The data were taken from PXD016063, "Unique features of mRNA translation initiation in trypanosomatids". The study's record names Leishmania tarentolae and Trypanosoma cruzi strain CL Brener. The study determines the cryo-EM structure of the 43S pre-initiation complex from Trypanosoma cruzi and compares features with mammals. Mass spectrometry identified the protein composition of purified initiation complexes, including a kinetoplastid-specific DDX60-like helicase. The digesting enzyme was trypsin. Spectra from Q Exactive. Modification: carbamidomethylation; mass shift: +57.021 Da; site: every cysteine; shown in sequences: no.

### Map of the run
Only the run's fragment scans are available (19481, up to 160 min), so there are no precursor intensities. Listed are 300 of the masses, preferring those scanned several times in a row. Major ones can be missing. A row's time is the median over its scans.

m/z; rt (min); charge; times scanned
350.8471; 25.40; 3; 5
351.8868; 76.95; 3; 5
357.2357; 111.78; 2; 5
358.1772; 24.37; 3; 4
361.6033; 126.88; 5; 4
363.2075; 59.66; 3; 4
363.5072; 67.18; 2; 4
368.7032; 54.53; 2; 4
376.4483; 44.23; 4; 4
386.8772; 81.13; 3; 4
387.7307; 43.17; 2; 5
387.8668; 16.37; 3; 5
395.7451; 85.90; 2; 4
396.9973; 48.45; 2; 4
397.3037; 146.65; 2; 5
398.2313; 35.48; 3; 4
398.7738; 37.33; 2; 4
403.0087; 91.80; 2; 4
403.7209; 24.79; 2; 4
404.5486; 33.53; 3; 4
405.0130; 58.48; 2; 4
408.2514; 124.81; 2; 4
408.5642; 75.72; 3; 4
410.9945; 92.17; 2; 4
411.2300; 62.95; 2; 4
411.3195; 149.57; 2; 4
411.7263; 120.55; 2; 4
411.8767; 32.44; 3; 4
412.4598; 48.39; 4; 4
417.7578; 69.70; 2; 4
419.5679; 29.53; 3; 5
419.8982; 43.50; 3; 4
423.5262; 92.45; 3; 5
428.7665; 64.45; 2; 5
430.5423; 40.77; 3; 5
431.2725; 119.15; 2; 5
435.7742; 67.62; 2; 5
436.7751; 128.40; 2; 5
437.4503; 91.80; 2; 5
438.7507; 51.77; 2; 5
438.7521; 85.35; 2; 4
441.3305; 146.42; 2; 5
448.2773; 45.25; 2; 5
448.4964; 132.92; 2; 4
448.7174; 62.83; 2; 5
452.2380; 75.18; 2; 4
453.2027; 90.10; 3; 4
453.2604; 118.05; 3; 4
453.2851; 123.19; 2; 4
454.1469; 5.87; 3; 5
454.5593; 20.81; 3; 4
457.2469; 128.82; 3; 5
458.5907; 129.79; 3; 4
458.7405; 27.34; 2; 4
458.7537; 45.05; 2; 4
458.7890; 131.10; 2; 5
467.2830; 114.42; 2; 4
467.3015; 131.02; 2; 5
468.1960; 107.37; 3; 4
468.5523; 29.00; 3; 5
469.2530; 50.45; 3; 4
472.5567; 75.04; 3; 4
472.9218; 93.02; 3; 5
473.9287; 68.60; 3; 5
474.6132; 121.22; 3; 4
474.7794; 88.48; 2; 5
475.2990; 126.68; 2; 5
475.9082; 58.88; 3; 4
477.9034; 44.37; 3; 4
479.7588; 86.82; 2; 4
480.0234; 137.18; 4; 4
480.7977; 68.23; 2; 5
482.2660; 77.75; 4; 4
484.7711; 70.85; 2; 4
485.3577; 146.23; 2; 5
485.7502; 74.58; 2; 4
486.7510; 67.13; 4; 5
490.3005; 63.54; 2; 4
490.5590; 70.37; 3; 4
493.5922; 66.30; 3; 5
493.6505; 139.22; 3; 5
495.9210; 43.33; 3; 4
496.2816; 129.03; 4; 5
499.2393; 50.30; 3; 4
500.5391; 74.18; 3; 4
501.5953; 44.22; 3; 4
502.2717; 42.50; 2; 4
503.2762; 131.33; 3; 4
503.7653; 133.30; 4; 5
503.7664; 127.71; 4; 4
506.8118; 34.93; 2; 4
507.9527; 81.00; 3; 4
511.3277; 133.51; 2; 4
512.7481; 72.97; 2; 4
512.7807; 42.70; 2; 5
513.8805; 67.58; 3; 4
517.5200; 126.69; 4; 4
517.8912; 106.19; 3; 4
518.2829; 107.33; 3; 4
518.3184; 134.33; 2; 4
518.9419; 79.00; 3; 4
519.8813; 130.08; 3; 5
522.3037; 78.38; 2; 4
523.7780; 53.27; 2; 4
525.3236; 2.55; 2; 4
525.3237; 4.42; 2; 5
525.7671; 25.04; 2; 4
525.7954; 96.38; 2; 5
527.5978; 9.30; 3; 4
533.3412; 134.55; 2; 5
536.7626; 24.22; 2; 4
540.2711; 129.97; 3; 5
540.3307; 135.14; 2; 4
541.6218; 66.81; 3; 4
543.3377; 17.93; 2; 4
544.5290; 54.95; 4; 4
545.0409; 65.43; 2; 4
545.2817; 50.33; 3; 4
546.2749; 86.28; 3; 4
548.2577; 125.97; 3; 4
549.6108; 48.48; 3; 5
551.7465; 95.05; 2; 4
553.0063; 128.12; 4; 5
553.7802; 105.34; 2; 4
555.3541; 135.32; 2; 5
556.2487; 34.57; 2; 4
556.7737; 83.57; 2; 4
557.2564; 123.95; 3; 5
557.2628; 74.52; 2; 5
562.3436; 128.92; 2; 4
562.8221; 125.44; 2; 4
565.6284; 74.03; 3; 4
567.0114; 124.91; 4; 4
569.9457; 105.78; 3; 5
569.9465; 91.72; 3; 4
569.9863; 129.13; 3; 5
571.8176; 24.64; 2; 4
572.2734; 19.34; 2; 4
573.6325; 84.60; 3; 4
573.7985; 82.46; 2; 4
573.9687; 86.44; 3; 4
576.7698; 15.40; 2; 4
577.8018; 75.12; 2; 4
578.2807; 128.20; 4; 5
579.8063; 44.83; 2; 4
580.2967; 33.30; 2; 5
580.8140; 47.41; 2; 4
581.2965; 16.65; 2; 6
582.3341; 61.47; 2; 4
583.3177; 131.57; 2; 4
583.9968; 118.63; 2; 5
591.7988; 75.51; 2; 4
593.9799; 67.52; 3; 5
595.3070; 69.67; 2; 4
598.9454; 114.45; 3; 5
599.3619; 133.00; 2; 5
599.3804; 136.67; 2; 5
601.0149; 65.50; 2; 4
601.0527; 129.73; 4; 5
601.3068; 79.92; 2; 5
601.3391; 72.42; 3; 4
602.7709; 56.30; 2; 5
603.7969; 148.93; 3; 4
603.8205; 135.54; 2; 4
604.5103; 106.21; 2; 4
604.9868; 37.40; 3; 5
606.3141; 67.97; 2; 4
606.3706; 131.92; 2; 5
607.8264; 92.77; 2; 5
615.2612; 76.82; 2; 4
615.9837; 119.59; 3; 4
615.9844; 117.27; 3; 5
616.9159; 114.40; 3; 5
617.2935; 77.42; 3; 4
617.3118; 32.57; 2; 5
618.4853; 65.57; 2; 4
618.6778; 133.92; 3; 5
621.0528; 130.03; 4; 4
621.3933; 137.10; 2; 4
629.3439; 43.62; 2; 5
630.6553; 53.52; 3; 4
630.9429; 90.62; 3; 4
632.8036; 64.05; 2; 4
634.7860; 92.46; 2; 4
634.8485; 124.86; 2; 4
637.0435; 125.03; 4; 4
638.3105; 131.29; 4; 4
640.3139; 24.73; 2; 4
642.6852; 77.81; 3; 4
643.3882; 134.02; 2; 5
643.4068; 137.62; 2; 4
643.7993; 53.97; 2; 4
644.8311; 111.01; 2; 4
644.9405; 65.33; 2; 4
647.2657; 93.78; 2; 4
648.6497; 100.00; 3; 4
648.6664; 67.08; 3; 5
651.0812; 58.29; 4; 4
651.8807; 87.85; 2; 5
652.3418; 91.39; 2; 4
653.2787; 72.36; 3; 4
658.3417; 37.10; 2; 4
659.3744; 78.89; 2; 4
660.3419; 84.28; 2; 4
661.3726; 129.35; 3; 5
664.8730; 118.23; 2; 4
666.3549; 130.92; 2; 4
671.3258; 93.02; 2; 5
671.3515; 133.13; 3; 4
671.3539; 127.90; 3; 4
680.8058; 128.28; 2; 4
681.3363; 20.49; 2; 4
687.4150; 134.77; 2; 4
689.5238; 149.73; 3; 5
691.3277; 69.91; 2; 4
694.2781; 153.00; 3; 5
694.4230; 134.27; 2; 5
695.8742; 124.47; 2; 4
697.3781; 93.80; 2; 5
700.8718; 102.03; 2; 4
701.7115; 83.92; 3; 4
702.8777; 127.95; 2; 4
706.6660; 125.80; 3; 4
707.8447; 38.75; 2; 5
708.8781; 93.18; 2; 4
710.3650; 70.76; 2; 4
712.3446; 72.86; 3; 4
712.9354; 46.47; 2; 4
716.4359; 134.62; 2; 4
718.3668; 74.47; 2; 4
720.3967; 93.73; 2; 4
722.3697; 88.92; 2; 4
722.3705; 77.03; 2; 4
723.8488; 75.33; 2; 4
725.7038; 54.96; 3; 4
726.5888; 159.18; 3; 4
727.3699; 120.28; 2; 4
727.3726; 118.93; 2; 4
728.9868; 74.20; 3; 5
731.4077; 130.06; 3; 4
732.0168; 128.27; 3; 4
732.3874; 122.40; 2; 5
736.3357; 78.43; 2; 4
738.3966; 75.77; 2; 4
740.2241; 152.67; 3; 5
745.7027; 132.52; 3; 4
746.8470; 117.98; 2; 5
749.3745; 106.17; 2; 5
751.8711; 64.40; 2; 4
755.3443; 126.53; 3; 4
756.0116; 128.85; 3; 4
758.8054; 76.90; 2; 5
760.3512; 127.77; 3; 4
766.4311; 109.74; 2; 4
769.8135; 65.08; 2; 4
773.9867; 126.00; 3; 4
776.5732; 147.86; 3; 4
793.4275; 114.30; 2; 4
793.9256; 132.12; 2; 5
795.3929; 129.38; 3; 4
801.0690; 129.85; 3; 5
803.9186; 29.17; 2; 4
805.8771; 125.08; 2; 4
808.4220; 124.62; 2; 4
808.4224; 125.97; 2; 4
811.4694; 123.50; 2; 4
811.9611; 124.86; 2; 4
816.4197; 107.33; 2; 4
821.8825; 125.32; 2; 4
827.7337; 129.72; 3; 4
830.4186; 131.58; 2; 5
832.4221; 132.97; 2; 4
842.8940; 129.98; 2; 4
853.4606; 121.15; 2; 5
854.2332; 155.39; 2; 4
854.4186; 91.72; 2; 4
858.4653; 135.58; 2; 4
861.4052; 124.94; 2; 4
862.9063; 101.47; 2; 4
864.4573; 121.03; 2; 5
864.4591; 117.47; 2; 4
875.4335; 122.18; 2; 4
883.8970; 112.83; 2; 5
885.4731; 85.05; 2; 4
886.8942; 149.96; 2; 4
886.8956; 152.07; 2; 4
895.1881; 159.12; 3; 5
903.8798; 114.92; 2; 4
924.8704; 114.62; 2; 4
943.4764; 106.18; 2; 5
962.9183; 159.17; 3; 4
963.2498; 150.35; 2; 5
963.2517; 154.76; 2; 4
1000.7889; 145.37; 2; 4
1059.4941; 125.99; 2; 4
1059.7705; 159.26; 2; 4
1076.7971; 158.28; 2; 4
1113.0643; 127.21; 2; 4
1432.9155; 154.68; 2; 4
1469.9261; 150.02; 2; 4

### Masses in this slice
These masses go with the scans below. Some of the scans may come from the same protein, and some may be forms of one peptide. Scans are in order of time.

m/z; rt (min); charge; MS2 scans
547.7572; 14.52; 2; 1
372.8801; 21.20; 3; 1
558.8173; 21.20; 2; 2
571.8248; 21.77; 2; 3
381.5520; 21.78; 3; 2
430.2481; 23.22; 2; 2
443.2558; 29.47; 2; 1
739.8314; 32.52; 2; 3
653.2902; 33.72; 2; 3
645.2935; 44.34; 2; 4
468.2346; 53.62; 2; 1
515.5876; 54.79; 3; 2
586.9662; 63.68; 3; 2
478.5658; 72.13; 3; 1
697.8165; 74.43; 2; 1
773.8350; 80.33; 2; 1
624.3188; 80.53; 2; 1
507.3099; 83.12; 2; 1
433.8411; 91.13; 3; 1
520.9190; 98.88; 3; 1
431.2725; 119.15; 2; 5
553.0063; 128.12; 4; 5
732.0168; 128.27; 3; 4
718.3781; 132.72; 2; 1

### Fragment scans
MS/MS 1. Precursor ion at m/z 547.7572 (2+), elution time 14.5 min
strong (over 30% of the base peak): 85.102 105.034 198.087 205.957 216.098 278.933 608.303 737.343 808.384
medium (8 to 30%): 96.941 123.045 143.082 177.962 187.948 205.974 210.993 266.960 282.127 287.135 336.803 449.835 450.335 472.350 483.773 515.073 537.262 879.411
Fragment annotation: 143.08 = int AA; 198.09 = b3-H2O; 216.10 = b3; 287.14 = b4; 537.26 = y5; 608.30 = y6; 737.34 = y7; 808.38 = y8; 879.41 = y9
Proposed peptide: GSAAAEASTSSR
Match probability: 90%
Competing matches: none close

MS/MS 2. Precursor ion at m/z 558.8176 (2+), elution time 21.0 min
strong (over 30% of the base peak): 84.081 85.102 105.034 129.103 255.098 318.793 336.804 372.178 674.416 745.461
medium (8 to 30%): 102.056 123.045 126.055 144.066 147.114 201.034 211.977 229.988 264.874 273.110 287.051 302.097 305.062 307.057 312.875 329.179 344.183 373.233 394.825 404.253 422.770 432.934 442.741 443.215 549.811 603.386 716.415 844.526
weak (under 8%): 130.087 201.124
Fragment annotation: 84.08 = Imm-K-NH3; 102.06 = Imm-E; 129.10 = y1-H2O; 130.09 = y1-NH3; 144.07 = b1; 147.11 = y1; 255.10 = b2-H2O; 273.11 = b2; 344.18 = a3; 372.18 = b3; 373.23 = y7 2+; 404.25 = y3; 422.77 = y8 2+; 443.22 = b4; 549.81 = prec-H2O 2+; 603.39 = y5; 674.42 = y6; 745.46 = y7; 844.53 = y8
Proposed peptide: [Acetyl]-TEVAAAKKEK
Match probability: 99%
Competing matches: none close

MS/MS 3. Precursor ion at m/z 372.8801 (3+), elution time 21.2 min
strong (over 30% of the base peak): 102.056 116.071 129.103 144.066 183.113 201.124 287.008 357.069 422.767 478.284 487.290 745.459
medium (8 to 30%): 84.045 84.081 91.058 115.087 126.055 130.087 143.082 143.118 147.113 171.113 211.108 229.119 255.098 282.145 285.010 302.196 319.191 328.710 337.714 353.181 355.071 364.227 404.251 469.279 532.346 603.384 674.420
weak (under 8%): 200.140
Same neutral mass as scan 2, at another charge and at about the same time. Shared peaks include that scan's b1, y1, y3, y5, y6, y7 and y8 2+.
Fragment annotation: 84.05 = Imm-E-H2O; 84.08 = Imm-K-NH3; 102.06 = Imm-E; 115.09 = int AA-CO; 116.07 = a1; 129.10 = y1-H2O; 130.09 = y1-NH3; 143.08 = int AA; 143.12 = int VA-CO; 144.07 = b1; 147.11 = y1; 171.11 = int VA; 200.14 = int AK; 201.12 = int EV-CO; 211.11 = int EV-H2O; 229.12 = int EV; 255.10 = b2-H2O; 302.20 = y5 2+; 328.71 = y6-H2O 2+; 337.71 = y6 2+; 364.23 = y7-H2O 2+; 404.25 = y3; 422.77 = y8 2+; 478.28 = y9-H2O 2+; 487.29 = y9 2+; 532.35 = y4; 603.38 = y5; 674.42 = y6; 745.46 = y7
Proposed peptide: [Acetyl]-TEVAAAKKEK
Match probability: 99%
Competing matches: none close

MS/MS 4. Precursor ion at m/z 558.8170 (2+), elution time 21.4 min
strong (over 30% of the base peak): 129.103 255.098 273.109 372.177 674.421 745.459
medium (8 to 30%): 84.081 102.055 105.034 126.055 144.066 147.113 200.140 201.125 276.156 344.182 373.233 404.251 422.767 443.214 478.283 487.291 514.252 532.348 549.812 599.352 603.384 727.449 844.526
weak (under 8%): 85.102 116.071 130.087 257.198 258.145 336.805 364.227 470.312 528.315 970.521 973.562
Same neutral mass as scan 3, in a different charge state and at about the same time. Shared peaks include that scan's y1, y3, y4, y5, y6, y7, y8 2+ and y9 2+.
Fragment annotation: 84.08 = Imm-K-NH3; 102.06 = Imm-E; 116.07 = a1; 129.10 = y1-H2O; 130.09 = y1-NH3; 144.07 = b1; 147.11 = y1; 200.14 = int AK; 255.10 = b2-H2O; 257.20 = int KK; 258.15 = y2-H2O; 273.11 = b2; 276.16 = y2; 344.18 = a3; 364.23 = y7-H2O 2+; 372.18 = b3; 373.23 = y7 2+; 404.25 = y3; 422.77 = y8 2+; 443.21 = b4; 478.28 = y9-H2O 2+; 487.29 = y9 2+; 514.25 = b5; 532.35 = y4; 549.81 = prec-H2O 2+; 603.38 = y5; 674.42 = y6; 727.45 = y7-H2O; 745.46 = y7; 844.53 = y8; 970.52 = b9; 973.56 = y9
Proposed peptide: [Acetyl]-TEVAAAKKEK
Match probability: 99%
Competing matches: none close

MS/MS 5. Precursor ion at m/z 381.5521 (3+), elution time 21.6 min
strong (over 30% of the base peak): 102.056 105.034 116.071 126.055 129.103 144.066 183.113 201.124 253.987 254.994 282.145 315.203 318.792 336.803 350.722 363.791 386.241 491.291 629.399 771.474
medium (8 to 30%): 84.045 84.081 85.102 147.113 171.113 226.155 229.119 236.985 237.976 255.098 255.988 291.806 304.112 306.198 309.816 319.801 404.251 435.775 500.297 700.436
Fragment annotation: 84.05 = Imm-E-H2O; 84.08 = Imm-K-NH3; 102.06 = Imm-E; 116.07 = a1; 129.10 = y1-H2O; 144.07 = b1; 147.11 = y1; 255.10 = b2-H2O; 306.20 = y5-H2O 2+; 315.20 = y5 2+; 350.72 = y6 2+; 386.24 = y7 2+; 404.25 = y3; 435.78 = y8 2+; 491.29 = y9-H2O 2+; 500.30 = y9 2+; 629.40 = y5; 700.44 = y6; 771.47 = y7
Proposed peptide: [Acetyl]-TEVAAPKKEK
Match probability: 99%
Competing matches: none close

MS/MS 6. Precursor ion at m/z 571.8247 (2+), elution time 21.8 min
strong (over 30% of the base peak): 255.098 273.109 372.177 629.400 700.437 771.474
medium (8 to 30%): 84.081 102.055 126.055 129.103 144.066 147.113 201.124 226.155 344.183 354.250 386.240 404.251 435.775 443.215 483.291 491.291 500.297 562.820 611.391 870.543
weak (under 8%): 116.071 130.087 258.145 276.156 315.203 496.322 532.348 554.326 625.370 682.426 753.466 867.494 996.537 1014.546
Same neutral mass as scan 5, in a different charge state and at about the same time. The peaks in common include that scan's y3, y5, y5 2+, y6, y7, y7 2+, y8 2+ and y9 2+.
Fragment annotation: 84.08 = Imm-K-NH3; 102.06 = Imm-E; 116.07 = a1; 129.10 = y1-H2O; 130.09 = y1-NH3; 144.07 = b1; 147.11 = y1; 226.16 = int PK; 255.10 = b2-H2O; 258.15 = y2-H2O; 273.11 = b2; 276.16 = y2; 315.20 = y5 2+; 344.18 = a3; 354.25 = int PKK; 372.18 = b3; 386.24 = y7 2+; 404.25 = y3; 435.78 = y8 2+; 443.22 = b4; 483.29 = int PKKE; 491.29 = y9-H2O 2+; 500.30 = y9 2+; 532.35 = y4; 562.82 = prec-H2O 2+; 611.39 = y5-H2O; 629.40 = y5; 682.43 = y6-H2O; 700.44 = y6; 753.47 = y7-H2O; 771.47 = y7; 867.49 = b8; 870.54 = y8; 996.54 = b9
Proposed peptide: [Acetyl]-TEVAAPKKEK
Match probability: 99%
Competing matches: none close

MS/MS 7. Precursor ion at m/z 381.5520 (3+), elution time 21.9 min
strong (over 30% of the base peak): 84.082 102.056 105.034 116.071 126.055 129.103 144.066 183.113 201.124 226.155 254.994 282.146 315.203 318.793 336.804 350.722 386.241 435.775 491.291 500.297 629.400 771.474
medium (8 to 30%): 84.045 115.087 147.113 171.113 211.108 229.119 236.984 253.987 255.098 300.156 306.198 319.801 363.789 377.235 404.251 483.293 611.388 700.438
The same precursor as scan 5 and at about the same time. The peaks in common include that scan's y5, y5 2+, y6, y6 2+, y7, y7 2+, y8 2+ and y9 2+.
Fragment annotation: 84.05 = Imm-E-H2O; 84.08 = Imm-K-NH3; 102.06 = Imm-E; 116.07 = a1; 129.10 = y1-H2O; 144.07 = b1; 147.11 = y1; 171.11 = int VA; 201.12 = int EV-CO; 211.11 = int EV-H2O; 226.16 = int PK; 229.12 = int EV; 255.10 = b2-H2O; 282.15 = int EVA-H2O; 300.16 = int EVA; 306.20 = y5-H2O 2+; 315.20 = y5 2+; 350.72 = y6 2+; 377.24 = y7-H2O 2+; 386.24 = y7 2+; 404.25 = y3; 435.78 = y8 2+; 483.29 = int PKKE; 491.29 = y9-H2O 2+; 500.30 = y9 2+; 611.39 = y5-H2O; 629.40 = y5; 700.44 = y6; 771.47 = y7
Proposed peptide: [Acetyl]-TEVAAPKKEK
Match probability: 99%
Competing matches: none close

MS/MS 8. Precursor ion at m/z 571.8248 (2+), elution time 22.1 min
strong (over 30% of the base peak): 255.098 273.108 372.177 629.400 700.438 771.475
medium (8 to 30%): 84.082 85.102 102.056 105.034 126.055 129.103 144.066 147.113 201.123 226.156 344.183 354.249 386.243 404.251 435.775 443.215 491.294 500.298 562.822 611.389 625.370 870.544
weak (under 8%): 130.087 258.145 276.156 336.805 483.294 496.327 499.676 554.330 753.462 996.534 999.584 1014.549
The same precursor as scan 6 and at about the same time. Shared peaks include that scan's y3, y5, y6, y7, y7 2+, y8, y8 2+ and y9 2+.
Fragment annotation: 84.08 = Imm-K-NH3; 102.06 = Imm-E; 129.10 = y1-H2O; 130.09 = y1-NH3; 144.07 = b1; 147.11 = y1; 226.16 = int PK; 255.10 = b2-H2O; 258.15 = y2-H2O; 273.11 = b2; 276.16 = y2; 344.18 = a3; 354.25 = int PKK; 372.18 = b3; 386.24 = y7 2+; 404.25 = y3; 435.78 = y8 2+; 443.22 = b4; 483.29 = int PKKE; 491.29 = y9-H2O 2+; 500.30 = y9 2+; 562.82 = prec-H2O 2+; 611.39 = y5-H2O; 629.40 = y5; 700.44 = y6; 753.46 = y7-H2O; 771.48 = y7; 870.54 = y8; 996.53 = b9; 999.58 = y9
Proposed peptide: [Acetyl]-TEVAAPKKEK
Match probability: 99%
Competing matches: none close

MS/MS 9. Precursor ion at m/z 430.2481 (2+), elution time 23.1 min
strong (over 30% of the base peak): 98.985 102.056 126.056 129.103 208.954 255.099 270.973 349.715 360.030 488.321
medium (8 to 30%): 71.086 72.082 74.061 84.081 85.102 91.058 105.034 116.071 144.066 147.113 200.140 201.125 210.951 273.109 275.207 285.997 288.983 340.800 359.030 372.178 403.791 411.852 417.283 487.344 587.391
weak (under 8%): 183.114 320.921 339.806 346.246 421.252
Relative to scan 3, the neutral mass is about 257.14 Da lighter. Recurring here: that scan's b1 and y1. Shifted by that mass: scan 3's y4 to 275.21 (y2 here), y5 to 346.25 (y3 here), y6 to 417.28 (y4 here), y7 to 488.32 (y5 here).
Fragment annotation: 72.08 = Imm-V; 74.06 = Imm-T; 84.08 = Imm-K-NH3; 102.06 = Imm-E; 116.07 = a1; 129.10 = y1-H2O; 144.07 = b1; 147.11 = y1; 255.10 = b2-H2O; 273.11 = b2; 275.21 = y2; 346.25 = y3; 349.72 = y7-H2O 2+; 372.18 = b3; 417.28 = y4; 488.32 = y5; 587.39 = y6
Proposed peptide: [Acetyl]-TEVAAAKK
Match probability: 99%
Competing matches: none close

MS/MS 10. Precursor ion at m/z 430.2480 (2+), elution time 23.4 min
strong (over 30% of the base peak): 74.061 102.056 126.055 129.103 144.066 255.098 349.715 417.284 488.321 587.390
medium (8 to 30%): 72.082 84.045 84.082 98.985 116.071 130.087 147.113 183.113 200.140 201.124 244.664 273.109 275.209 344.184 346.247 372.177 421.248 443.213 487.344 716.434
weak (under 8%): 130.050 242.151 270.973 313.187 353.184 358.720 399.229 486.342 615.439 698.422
Same precursor as scan 9 and at about the same time. Shared peaks include that scan's b2, b3, y1, y2, y3, y4, y5 and y6.
Fragment annotation: 72.08 = Imm-V; 74.06 = Imm-T; 84.05 = Imm-E-H2O; 84.08 = Imm-K-NH3; 102.06 = Imm-E; 116.07 = a1; 129.10 = y1-H2O; 130.09 = y1-NH3; 144.07 = b1; 147.11 = y1; 200.14 = int AK; 242.15 = int VAA; 244.66 = y5 2+; 255.10 = b2-H2O; 273.11 = b2; 275.21 = y2; 313.19 = int VAAA; 344.18 = a3; 346.25 = y3; 349.72 = y7-H2O 2+; 358.72 = y7 2+; 372.18 = b3; 417.28 = y4; 421.25 = prec-H2O 2+; 443.21 = b4; 488.32 = y5; 587.39 = y6; 698.42 = y7-H2O; 716.43 = y7
Proposed peptide: [Acetyl]-TEVAAAKK
Match probability: 99%
Competing matches: none close

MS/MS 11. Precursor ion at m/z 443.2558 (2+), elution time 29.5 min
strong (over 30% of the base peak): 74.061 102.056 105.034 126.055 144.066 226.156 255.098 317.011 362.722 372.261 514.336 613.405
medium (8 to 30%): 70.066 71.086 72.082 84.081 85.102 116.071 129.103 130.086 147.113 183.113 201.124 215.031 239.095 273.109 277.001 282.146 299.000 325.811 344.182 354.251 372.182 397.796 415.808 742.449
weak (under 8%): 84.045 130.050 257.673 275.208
Against scan 7, this peptide measures about 257.14 Da lighter. Shared peaks include scan 7's b1 and y1. Moved by the same mass, divided by the ion's charge: that scan's y5 to 372.26 (y3 here), y7 to 514.34 (y5 here), y7 2+ to 257.67 (y5 2+ here).
Fragment annotation: 70.07 = Imm-P; 72.08 = Imm-V; 74.06 = Imm-T; 84.05 = Imm-E-H2O; 84.08 = Imm-K-NH3; 102.06 = Imm-E; 116.07 = a1; 129.10 = y1-H2O; 130.09 = y1-NH3; 144.07 = b1; 147.11 = y1; 226.16 = int PK; 255.10 = b2-H2O; 257.67 = y5 2+; 273.11 = b2; 275.21 = y2; 344.18 = a3; 354.25 = y3-H2O; 362.72 = y7-H2O 2+; 372.18 = b3; 372.26 = y3; 514.34 = y5; 613.41 = y6; 742.45 = y7
Proposed peptide: [Acetyl]-TEVAAPKK
Match probability: 99%
Competing matches: none close

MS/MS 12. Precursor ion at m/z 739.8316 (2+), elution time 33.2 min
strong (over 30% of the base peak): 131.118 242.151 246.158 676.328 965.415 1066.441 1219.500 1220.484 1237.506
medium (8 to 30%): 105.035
Fragment annotation: 242.15 = b2; 1219.50 = y12-H2O; 1220.48 = y12-NH3; 1237.51 = y12
Proposed peptide: IQSNNMSNAADDAK
Match probability: 60%
Competing matches: none close

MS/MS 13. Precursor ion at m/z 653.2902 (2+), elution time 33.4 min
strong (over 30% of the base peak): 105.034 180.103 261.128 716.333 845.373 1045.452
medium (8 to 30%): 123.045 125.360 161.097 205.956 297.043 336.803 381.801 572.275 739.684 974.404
Fragment annotation: 261.13 = b2; 572.28 = y5; 716.33 = y7; 845.37 = y8; 974.40 = y9; 1045.45 = y10
Proposed peptide: LM[Oxidation]AEEGSPDANR
Match probability: 90%
Competing matches: none close

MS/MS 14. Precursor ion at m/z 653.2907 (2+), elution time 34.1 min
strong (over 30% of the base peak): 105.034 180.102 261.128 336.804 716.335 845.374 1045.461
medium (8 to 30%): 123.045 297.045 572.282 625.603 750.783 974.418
The same precursor as scan 13. Shared peaks include that scan's b2, y5, y7, y8, y9 and y10.
Fragment annotation: 261.13 = b2; 572.28 = y5; 716.34 = y7; 845.37 = y8; 974.42 = y9; 1045.46 = y10
Proposed peptide: LM[Oxidation]AEEGSPDANR
Match probability: 90%
Competing matches: none close

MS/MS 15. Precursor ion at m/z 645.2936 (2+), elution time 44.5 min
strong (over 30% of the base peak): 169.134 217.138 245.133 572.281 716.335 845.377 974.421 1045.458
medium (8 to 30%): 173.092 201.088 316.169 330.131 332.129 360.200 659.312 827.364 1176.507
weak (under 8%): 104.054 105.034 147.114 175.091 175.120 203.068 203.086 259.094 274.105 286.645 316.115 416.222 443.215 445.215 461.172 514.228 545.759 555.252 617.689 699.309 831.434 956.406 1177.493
Against scan 13, the neutral mass is about 15.99 Da lighter. Shared peaks include that scan's y5, y7, y8, y9 and y10. Shifted by that mass: scan 13's b2 to 245.13.
Fragment annotation: 104.05 = Imm-M; 173.09 = int AE-CO; 175.09 = int MA-CO; 175.12 = y1; 201.09 = int AE; 203.09 = int MA; 217.14 = a2; 245.13 = b2; 259.09 = int EE; 274.11 = int EGS; 316.12 = int EEG; 316.17 = b3; 330.13 = int AEE; 332.13 = int MAE; 360.20 = y3; 445.22 = b4; 461.17 = int MAEE; 514.23 = y10-H2O 2+; 555.25 = y5-NH3; 572.28 = y5; 659.31 = y6; 699.31 = y7-NH3; 716.34 = y7; 827.36 = y8-H2O; 845.38 = y8; 956.41 = y9-H2O; 974.42 = y9; 1045.46 = y10; 1176.51 = y11
Proposed peptide: LMAEEGSPDANR
Match probability: 99%
Competing matches: none close

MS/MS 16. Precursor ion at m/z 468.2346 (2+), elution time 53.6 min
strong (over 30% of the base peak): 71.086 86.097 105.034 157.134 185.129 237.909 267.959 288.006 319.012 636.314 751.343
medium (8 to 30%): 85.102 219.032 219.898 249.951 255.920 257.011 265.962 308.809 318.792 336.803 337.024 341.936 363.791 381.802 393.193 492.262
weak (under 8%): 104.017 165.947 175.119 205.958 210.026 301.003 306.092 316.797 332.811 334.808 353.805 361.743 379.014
Fragment annotation: 86.10 = Imm-L/I; 157.13 = a2; 175.12 = y1; 185.13 = b2; 393.19 = y3; 492.26 = y4; 636.31 = y6; 751.34 = y7
Proposed peptide: ALDGSVMSR
Match probability: 99%
Competing matches: none close

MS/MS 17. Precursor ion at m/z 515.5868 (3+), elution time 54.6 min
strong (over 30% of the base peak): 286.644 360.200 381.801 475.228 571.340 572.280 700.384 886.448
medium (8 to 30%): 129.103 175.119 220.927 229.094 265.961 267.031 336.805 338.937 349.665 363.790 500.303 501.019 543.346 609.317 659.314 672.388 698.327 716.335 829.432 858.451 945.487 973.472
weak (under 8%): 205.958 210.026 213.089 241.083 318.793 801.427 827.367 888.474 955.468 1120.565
Compared with scan 15, the neutral mass is about 255.17 Da heavier. Recurring here: scan 15's y1, y3, y5, y6 and y7. Shifted by that mass: scan 15's b2 to 500.30 (b4 here), b3 to 571.34 (b5 here), b4 to 700.38 (b6 here).
Fragment annotation: 175.12 = y1; 213.09 = int PD; 286.64 = y5 2+; 349.67 = y7-H2O 2+; 360.20 = y3; 475.23 = y4; 500.30 = b4; 543.35 = a5; 571.34 = b5; 572.28 = y5; 659.31 = y6; 672.39 = a6; 698.33 = y7-H2O; 700.38 = b6; 716.34 = y7; 801.43 = a7; 827.37 = y8-H2O; 829.43 = b7; 858.45 = a8; 886.45 = b8; 945.49 = a9; 955.47 = b9-H2O; 973.47 = b9
Proposed peptide: VRLMAEEGSPDANR
Match probability: 99%
Competing matches: none close

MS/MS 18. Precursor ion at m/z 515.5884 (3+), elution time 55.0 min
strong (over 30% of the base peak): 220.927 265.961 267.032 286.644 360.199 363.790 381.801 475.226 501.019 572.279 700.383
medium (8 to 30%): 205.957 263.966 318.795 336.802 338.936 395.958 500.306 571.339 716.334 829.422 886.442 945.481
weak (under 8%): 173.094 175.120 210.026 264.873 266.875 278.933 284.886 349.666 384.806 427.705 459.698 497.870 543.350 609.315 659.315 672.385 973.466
Same precursor as scan 17 and at about the same time. The peaks in common include that scan's b9, y1, y3, y4, y5, y5 2+, y6 and y7.
Fragment annotation: 175.12 = y1; 286.64 = y5 2+; 349.67 = y7-H2O 2+; 360.20 = y3; 475.23 = y4; 500.31 = b4; 571.34 = b5; 572.28 = y5; 659.32 = y6; 672.39 = a6; 700.38 = b6; 716.33 = y7; 829.42 = b7; 886.44 = b8; 945.48 = a9; 973.47 = b9
Proposed peptide: VRLMAEEGSPDANR
Match probability: 99%
Competing matches: none close

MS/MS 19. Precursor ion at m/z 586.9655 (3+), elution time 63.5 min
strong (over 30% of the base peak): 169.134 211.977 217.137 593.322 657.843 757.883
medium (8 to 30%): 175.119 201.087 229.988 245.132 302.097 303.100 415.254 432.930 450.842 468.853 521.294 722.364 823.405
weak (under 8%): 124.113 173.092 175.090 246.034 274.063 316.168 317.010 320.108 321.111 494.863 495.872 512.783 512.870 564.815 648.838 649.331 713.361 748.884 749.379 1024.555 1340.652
Relative to scan 15, the neutral mass is about 469.30 Da heavier. Shared peaks include scan 15's b2, b3 and y1.
Fragment annotation: 173.09 = int AE-CO; 175.12 = y1; 201.09 = int AE; 217.14 = a2; 245.13 = b2; 316.17 = b3; 415.25 = y7 2+; 512.78 = y9-NH3 2+; 521.29 = y9 2+; 564.82 = y10 2+; 593.32 = y11 2+; 648.84 = y12-H2O 2+; 649.33 = y12-NH3 2+; 657.84 = y12 2+; 713.36 = y13-H2O 2+; 722.36 = y13 2+; 748.88 = y14-H2O 2+; 749.38 = y14-H2O 2+ isotope; 757.88 = y14 2+; 823.41 = y15 2+; 1024.56 = y9-NH3
Proposed peptide: LMAEEGSPDANRTIVR
Match probability: 99%
Competing matches: none close

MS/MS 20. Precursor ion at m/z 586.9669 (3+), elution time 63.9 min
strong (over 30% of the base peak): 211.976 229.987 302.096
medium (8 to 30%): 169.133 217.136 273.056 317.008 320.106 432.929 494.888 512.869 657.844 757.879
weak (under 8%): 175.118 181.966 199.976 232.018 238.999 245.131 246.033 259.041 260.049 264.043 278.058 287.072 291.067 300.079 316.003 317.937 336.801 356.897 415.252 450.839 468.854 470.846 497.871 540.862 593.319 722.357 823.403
Same precursor as scan 19 and at about the same time. The peaks in common include that scan's b2, y1, y7 2+, y11 2+, y12 2+, y13 2+, y14 2+ and y15 2+.
Fragment annotation: 175.12 = y1; 217.14 = a2; 245.13 = b2; 415.25 = y7 2+; 593.32 = y11 2+; 657.84 = y12 2+; 722.36 = y13 2+; 757.88 = y14 2+; 823.40 = y15 2+
Proposed peptide: LMAEEGSPDANRTIVR
Match probability: 90%
Competing matches: none close

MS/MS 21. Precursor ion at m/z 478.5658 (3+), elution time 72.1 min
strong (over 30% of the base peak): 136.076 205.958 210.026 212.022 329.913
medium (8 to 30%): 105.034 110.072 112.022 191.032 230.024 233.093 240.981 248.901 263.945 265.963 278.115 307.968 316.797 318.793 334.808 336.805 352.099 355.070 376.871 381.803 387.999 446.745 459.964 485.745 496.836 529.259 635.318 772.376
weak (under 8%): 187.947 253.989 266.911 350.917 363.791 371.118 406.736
Fragment annotation: 110.07 = Imm-H; 136.08 = Imm-Y; 278.12 = b2; 485.75 = y8 2+; 529.26 = y9 2+; 635.32 = y5; 772.38 = y6
Proposed peptide: YNVSPTHMSLRE
Match probability: 90%
Competing matches: none close

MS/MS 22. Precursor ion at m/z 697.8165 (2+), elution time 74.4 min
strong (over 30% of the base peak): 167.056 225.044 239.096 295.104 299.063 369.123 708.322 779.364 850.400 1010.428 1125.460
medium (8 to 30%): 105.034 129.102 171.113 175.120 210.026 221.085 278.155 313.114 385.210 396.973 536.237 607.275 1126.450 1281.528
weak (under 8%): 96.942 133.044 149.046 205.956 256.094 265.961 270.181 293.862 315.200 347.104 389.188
Fragment annotation: 129.10 = y1-H2O; 133.04 = Imm-C(cam); 171.11 = b2; 270.18 = b3; 278.16 = y2; 347.10 = int DCA; 385.21 = b4; 389.19 = y3-H2O; 536.24 = y4; 607.28 = y5; 708.32 = y6; 779.36 = y7; 850.40 = y8; 1010.43 = y9; 1125.46 = y10; 1281.53 = y12
Proposed peptide: LGVDCAATAEEMK
Match probability: 99%
Competing matches: none close

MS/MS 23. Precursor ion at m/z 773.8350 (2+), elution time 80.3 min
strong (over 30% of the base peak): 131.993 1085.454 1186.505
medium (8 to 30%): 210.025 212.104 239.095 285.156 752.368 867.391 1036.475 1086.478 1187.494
Fragment annotation: 212.10 = b3-H2O; 752.37 = y6; 867.39 = y7; 1085.45 = y9; 1186.51 = y10
Proposed peptide: ATGMTSMDNYVNSR
Match probability: 90%
Competing matches: none close

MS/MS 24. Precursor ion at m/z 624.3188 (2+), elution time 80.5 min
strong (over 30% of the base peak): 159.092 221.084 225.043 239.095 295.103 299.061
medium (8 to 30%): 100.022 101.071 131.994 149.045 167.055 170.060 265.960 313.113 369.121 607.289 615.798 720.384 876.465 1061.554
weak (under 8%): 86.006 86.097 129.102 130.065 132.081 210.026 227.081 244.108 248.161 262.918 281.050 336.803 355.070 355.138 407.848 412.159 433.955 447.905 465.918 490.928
Fragment annotation: 86.10 = Imm-L/I; 101.07 = Imm-Q; 129.10 = y1-H2O; 159.09 = Imm-W; 244.11 = b2; 248.16 = y2; 355.14 = b3-NH3; 412.16 = b4-NH3; 607.29 = y5; 615.80 = prec-NH3 2+; 720.38 = y6; 876.47 = y8; 1061.55 = y10
Proposed peptide: WGQGVLTEETK
Match probability: 99%
Competing matches: none close

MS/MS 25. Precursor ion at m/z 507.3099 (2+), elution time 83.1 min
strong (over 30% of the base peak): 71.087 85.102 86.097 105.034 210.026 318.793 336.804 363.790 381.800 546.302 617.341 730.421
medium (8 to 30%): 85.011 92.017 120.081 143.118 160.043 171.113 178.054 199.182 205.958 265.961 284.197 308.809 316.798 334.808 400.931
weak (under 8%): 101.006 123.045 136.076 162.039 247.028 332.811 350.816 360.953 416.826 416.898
Fragment annotation: 86.10 = Imm-L/I; 143.12 = a2; 171.11 = b2; 284.20 = b3; 546.30 = y5; 617.34 = y6; 730.42 = y7
Proposed peptide: GILIAGVTNR
Match probability: 75%
Competing matches: none close

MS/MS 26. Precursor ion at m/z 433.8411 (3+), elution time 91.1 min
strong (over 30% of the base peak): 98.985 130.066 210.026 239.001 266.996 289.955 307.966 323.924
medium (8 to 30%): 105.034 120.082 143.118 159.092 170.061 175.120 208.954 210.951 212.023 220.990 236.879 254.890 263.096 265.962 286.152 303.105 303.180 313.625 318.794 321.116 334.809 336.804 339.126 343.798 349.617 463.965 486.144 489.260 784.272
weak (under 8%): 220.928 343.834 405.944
Fragment annotation: nothing assigned
Proposed peptide: none found

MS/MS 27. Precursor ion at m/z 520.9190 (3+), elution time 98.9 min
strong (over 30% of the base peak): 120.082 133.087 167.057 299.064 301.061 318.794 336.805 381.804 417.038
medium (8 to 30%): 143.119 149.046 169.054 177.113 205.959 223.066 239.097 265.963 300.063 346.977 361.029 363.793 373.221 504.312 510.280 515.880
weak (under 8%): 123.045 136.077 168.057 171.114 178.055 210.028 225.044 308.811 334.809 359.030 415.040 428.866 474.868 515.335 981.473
Fragment annotation: 120.08 = Imm-F; 143.12 = a2; 171.11 = b2; 373.22 = y3; 510.28 = y4; 981.47 = y8
Proposed peptide: VAFDFDDQLHPTR
Match probability: 90%
Competing matches: none close

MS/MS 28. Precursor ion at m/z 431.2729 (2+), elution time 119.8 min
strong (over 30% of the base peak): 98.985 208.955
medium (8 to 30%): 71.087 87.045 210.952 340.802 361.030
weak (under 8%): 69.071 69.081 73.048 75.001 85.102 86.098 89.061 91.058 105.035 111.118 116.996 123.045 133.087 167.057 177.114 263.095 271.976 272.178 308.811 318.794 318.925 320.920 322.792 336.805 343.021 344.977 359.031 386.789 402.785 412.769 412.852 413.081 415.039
Fragment annotation: nothing assigned
Proposed peptide: unidentified

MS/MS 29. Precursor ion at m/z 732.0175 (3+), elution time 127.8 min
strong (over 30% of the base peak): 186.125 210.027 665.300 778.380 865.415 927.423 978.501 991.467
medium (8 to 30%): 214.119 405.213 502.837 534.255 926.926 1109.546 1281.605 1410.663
Fragment annotation: 186.13 = a2; 214.12 = b2; 405.21 = y3; 534.26 = y4; 665.30 = y5; 778.38 = y6; 865.42 = y7; 926.93 = y16 2+; 927.42 = y16 2+ isotope; 978.50 = y8; 1109.55 = y9; 1281.61 = y11; 1410.66 = y12
Proposed peptide: NVKGPCKEGDMLSLMETER
Match probability: 99%
Competing matches: none close

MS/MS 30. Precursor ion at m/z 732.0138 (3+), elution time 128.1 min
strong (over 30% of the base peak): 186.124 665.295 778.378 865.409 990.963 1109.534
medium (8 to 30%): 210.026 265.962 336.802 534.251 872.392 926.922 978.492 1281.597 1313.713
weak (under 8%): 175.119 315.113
The same precursor as scan 29 and at about the same time. The peaks in common include that scan's y4, y5, y6, y7, y8, y9, y11 and y16 2+.
Fragment annotation: 175.12 = y1; 186.12 = a2; 315.11 = int GPC; 534.25 = y4; 665.30 = y5; 778.38 = y6; 865.41 = y7; 926.92 = y16 2+; 978.49 = y8; 990.96 = y17 2+; 1109.53 = y9; 1281.60 = y11
Proposed peptide: NVKGPCKEGDMLSLMETER
Match probability: 99%
Competing matches: none close

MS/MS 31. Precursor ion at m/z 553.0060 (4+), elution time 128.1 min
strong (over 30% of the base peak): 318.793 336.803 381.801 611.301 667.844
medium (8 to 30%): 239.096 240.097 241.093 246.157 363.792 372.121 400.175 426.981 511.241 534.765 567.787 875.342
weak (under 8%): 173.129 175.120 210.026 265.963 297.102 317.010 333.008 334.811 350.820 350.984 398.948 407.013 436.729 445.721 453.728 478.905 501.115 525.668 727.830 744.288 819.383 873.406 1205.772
Fragment annotation: 175.12 = y1; 246.16 = y2; 297.10 = b3-H2O; 445.72 = y7 2+; 511.24 = y8 2+; 567.79 = y9 2+; 611.30 = y10 2+; 667.84 = y11 2+; 819.38 = y14 2+; 873.41 = y7-NH3; 875.34 = b8
Proposed peptide: GPCKEGDMLSLMETEREAR
Match probability: 99%
Competing matches: none close

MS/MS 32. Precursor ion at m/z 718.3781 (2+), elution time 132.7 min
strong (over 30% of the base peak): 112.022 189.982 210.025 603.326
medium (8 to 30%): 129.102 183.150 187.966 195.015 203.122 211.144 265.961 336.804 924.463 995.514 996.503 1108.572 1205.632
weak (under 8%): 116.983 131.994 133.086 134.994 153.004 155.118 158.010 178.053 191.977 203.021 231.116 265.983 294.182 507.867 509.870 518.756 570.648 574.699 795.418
Fragment annotation: 129.10 = y1-H2O; 203.12 = a2; 231.12 = b2; 294.18 = y2; 603.33 = y11 2+; 795.42 = y7; 924.46 = y8; 995.51 = y9; 1108.57 = y10; 1205.63 = y11
Proposed peptide: VMPLAESLATEFK
Match probability: 99%
Competing matches: none close

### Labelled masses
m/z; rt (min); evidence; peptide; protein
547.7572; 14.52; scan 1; GSAAAEASTSSR; DnaJ chaperone protein, putative (Q4DG07)
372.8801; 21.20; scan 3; [Acetyl]-TEVAAAKKEK; 40S ribosomal protein S33, putative (Q4CXV7)
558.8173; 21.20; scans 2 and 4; [Acetyl]-TEVAAAKKEK; 40S ribosomal protein S33, putative (Q4CXV7)
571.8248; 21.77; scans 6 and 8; [Acetyl]-TEVAAPKKEK; a variant or close relative of 40S ribosomal protein S33, putative (Q4CXV7)
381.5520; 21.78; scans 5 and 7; [Acetyl]-TEVAAPKKEK; a variant or close relative of 40S ribosomal protein S33, putative (Q4CXV7)
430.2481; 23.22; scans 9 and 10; [Acetyl]-TEVAAAKK; 40S ribosomal protein S33, putative (Q4CXV7)
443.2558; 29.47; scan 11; [Acetyl]-TEVAAPKK; a variant or close relative of 40S ribosomal protein S33, putative (Q4CXV7)
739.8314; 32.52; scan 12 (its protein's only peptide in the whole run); IQSNNMSNAADDAK (uncertain); Uncharacterized protein (Q4DZW6), if the peptide is right (rests on one peptide)
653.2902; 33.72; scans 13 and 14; LM[Oxidation]AEEGSPDANR; 40S ribosomal protein S33, putative (Q4CXV7)
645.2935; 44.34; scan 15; LMAEEGSPDANR; 40S ribosomal protein S33, putative (Q4CXV7)
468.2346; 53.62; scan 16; ALDGSVMSR; DnaJ chaperone protein, putative (Q4DG07)
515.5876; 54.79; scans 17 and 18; VRLMAEEGSPDANR; 40S ribosomal protein S33, putative (Q4CXV7)
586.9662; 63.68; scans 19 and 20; LMAEEGSPDANRTIVR; 40S ribosomal protein S33, putative (Q4CXV7)
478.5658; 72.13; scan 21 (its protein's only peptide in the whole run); YNVSPTHMSLRE; Uncharacterized protein (Q4E1W9) (rests on one peptide)
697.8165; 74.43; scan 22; LGVDCAATAEEMK; DnaJ chaperone protein, putative (Q4DG07)
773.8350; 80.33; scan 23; ATGMTSMDNYVNSR; Uncharacterized protein (Q4DD72)
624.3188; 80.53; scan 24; WGQGVLTEETK; Uncharacterized protein (Q4DD72)
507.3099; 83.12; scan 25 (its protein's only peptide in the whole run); GILIAGVTNR (uncertain); Phosphotyrosine protein phosphatase I domain-containing protein (Q4DM37), if the peptide is right (rests on one peptide)
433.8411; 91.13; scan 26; no label; -
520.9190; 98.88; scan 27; VAFDFDDQLHPTR; Enoyl-CoA hydratase/isomerase domain-containing protein (Q4DXU2)
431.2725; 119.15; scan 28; no label; -
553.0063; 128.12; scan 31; GPCKEGDMLSLMETEREAR; 40S ribosomal protein S33, putative (Q4CXV7)
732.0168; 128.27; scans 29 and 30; NVKGPCKEGDMLSLMETER; 40S ribosomal protein S33, putative (Q4CXV7)
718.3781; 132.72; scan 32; VMPLAESLATEFK; Enoyl-CoA hydratase/isomerase domain-containing protein (Q4DXU2)

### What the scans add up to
- Scans 1, 16 and 22: 3 peptides of DnaJ chaperone protein, putative (Tc00.1047053509053.130, Q4DG07, Trypanosoma cruzi). These scans cover residues 51-63, 129-140 and 300-308 of its 335 residues.
- Scans 2, 3, 4, 5, 6, 7, 8, 9, 10, 11, 13, 14, 15, 17, 18, 19, 20, 29, 30 and 31: 9 peptides of 40S ribosomal protein S33, putative (Tc00.1047053506413.20, Q4CXV7, Trypanosoma cruzi) or of its close relatives.
- Scans 23 and 24: 2 peptides of Uncharacterized protein (Tc00.1047053509747.104, Q4DD72, Trypanosoma cruzi). These scans cover residues 110-134 of its 189 residues.
- Scans 27 and 32: 2 peptides of Enoyl-CoA hydratase/isomerase domain-containing protein (Tc00.1047053510719.150, Q4DXU2, Trypanosoma cruzi). These scans cover residues 100-112 and 812-824 of its 1181 residues.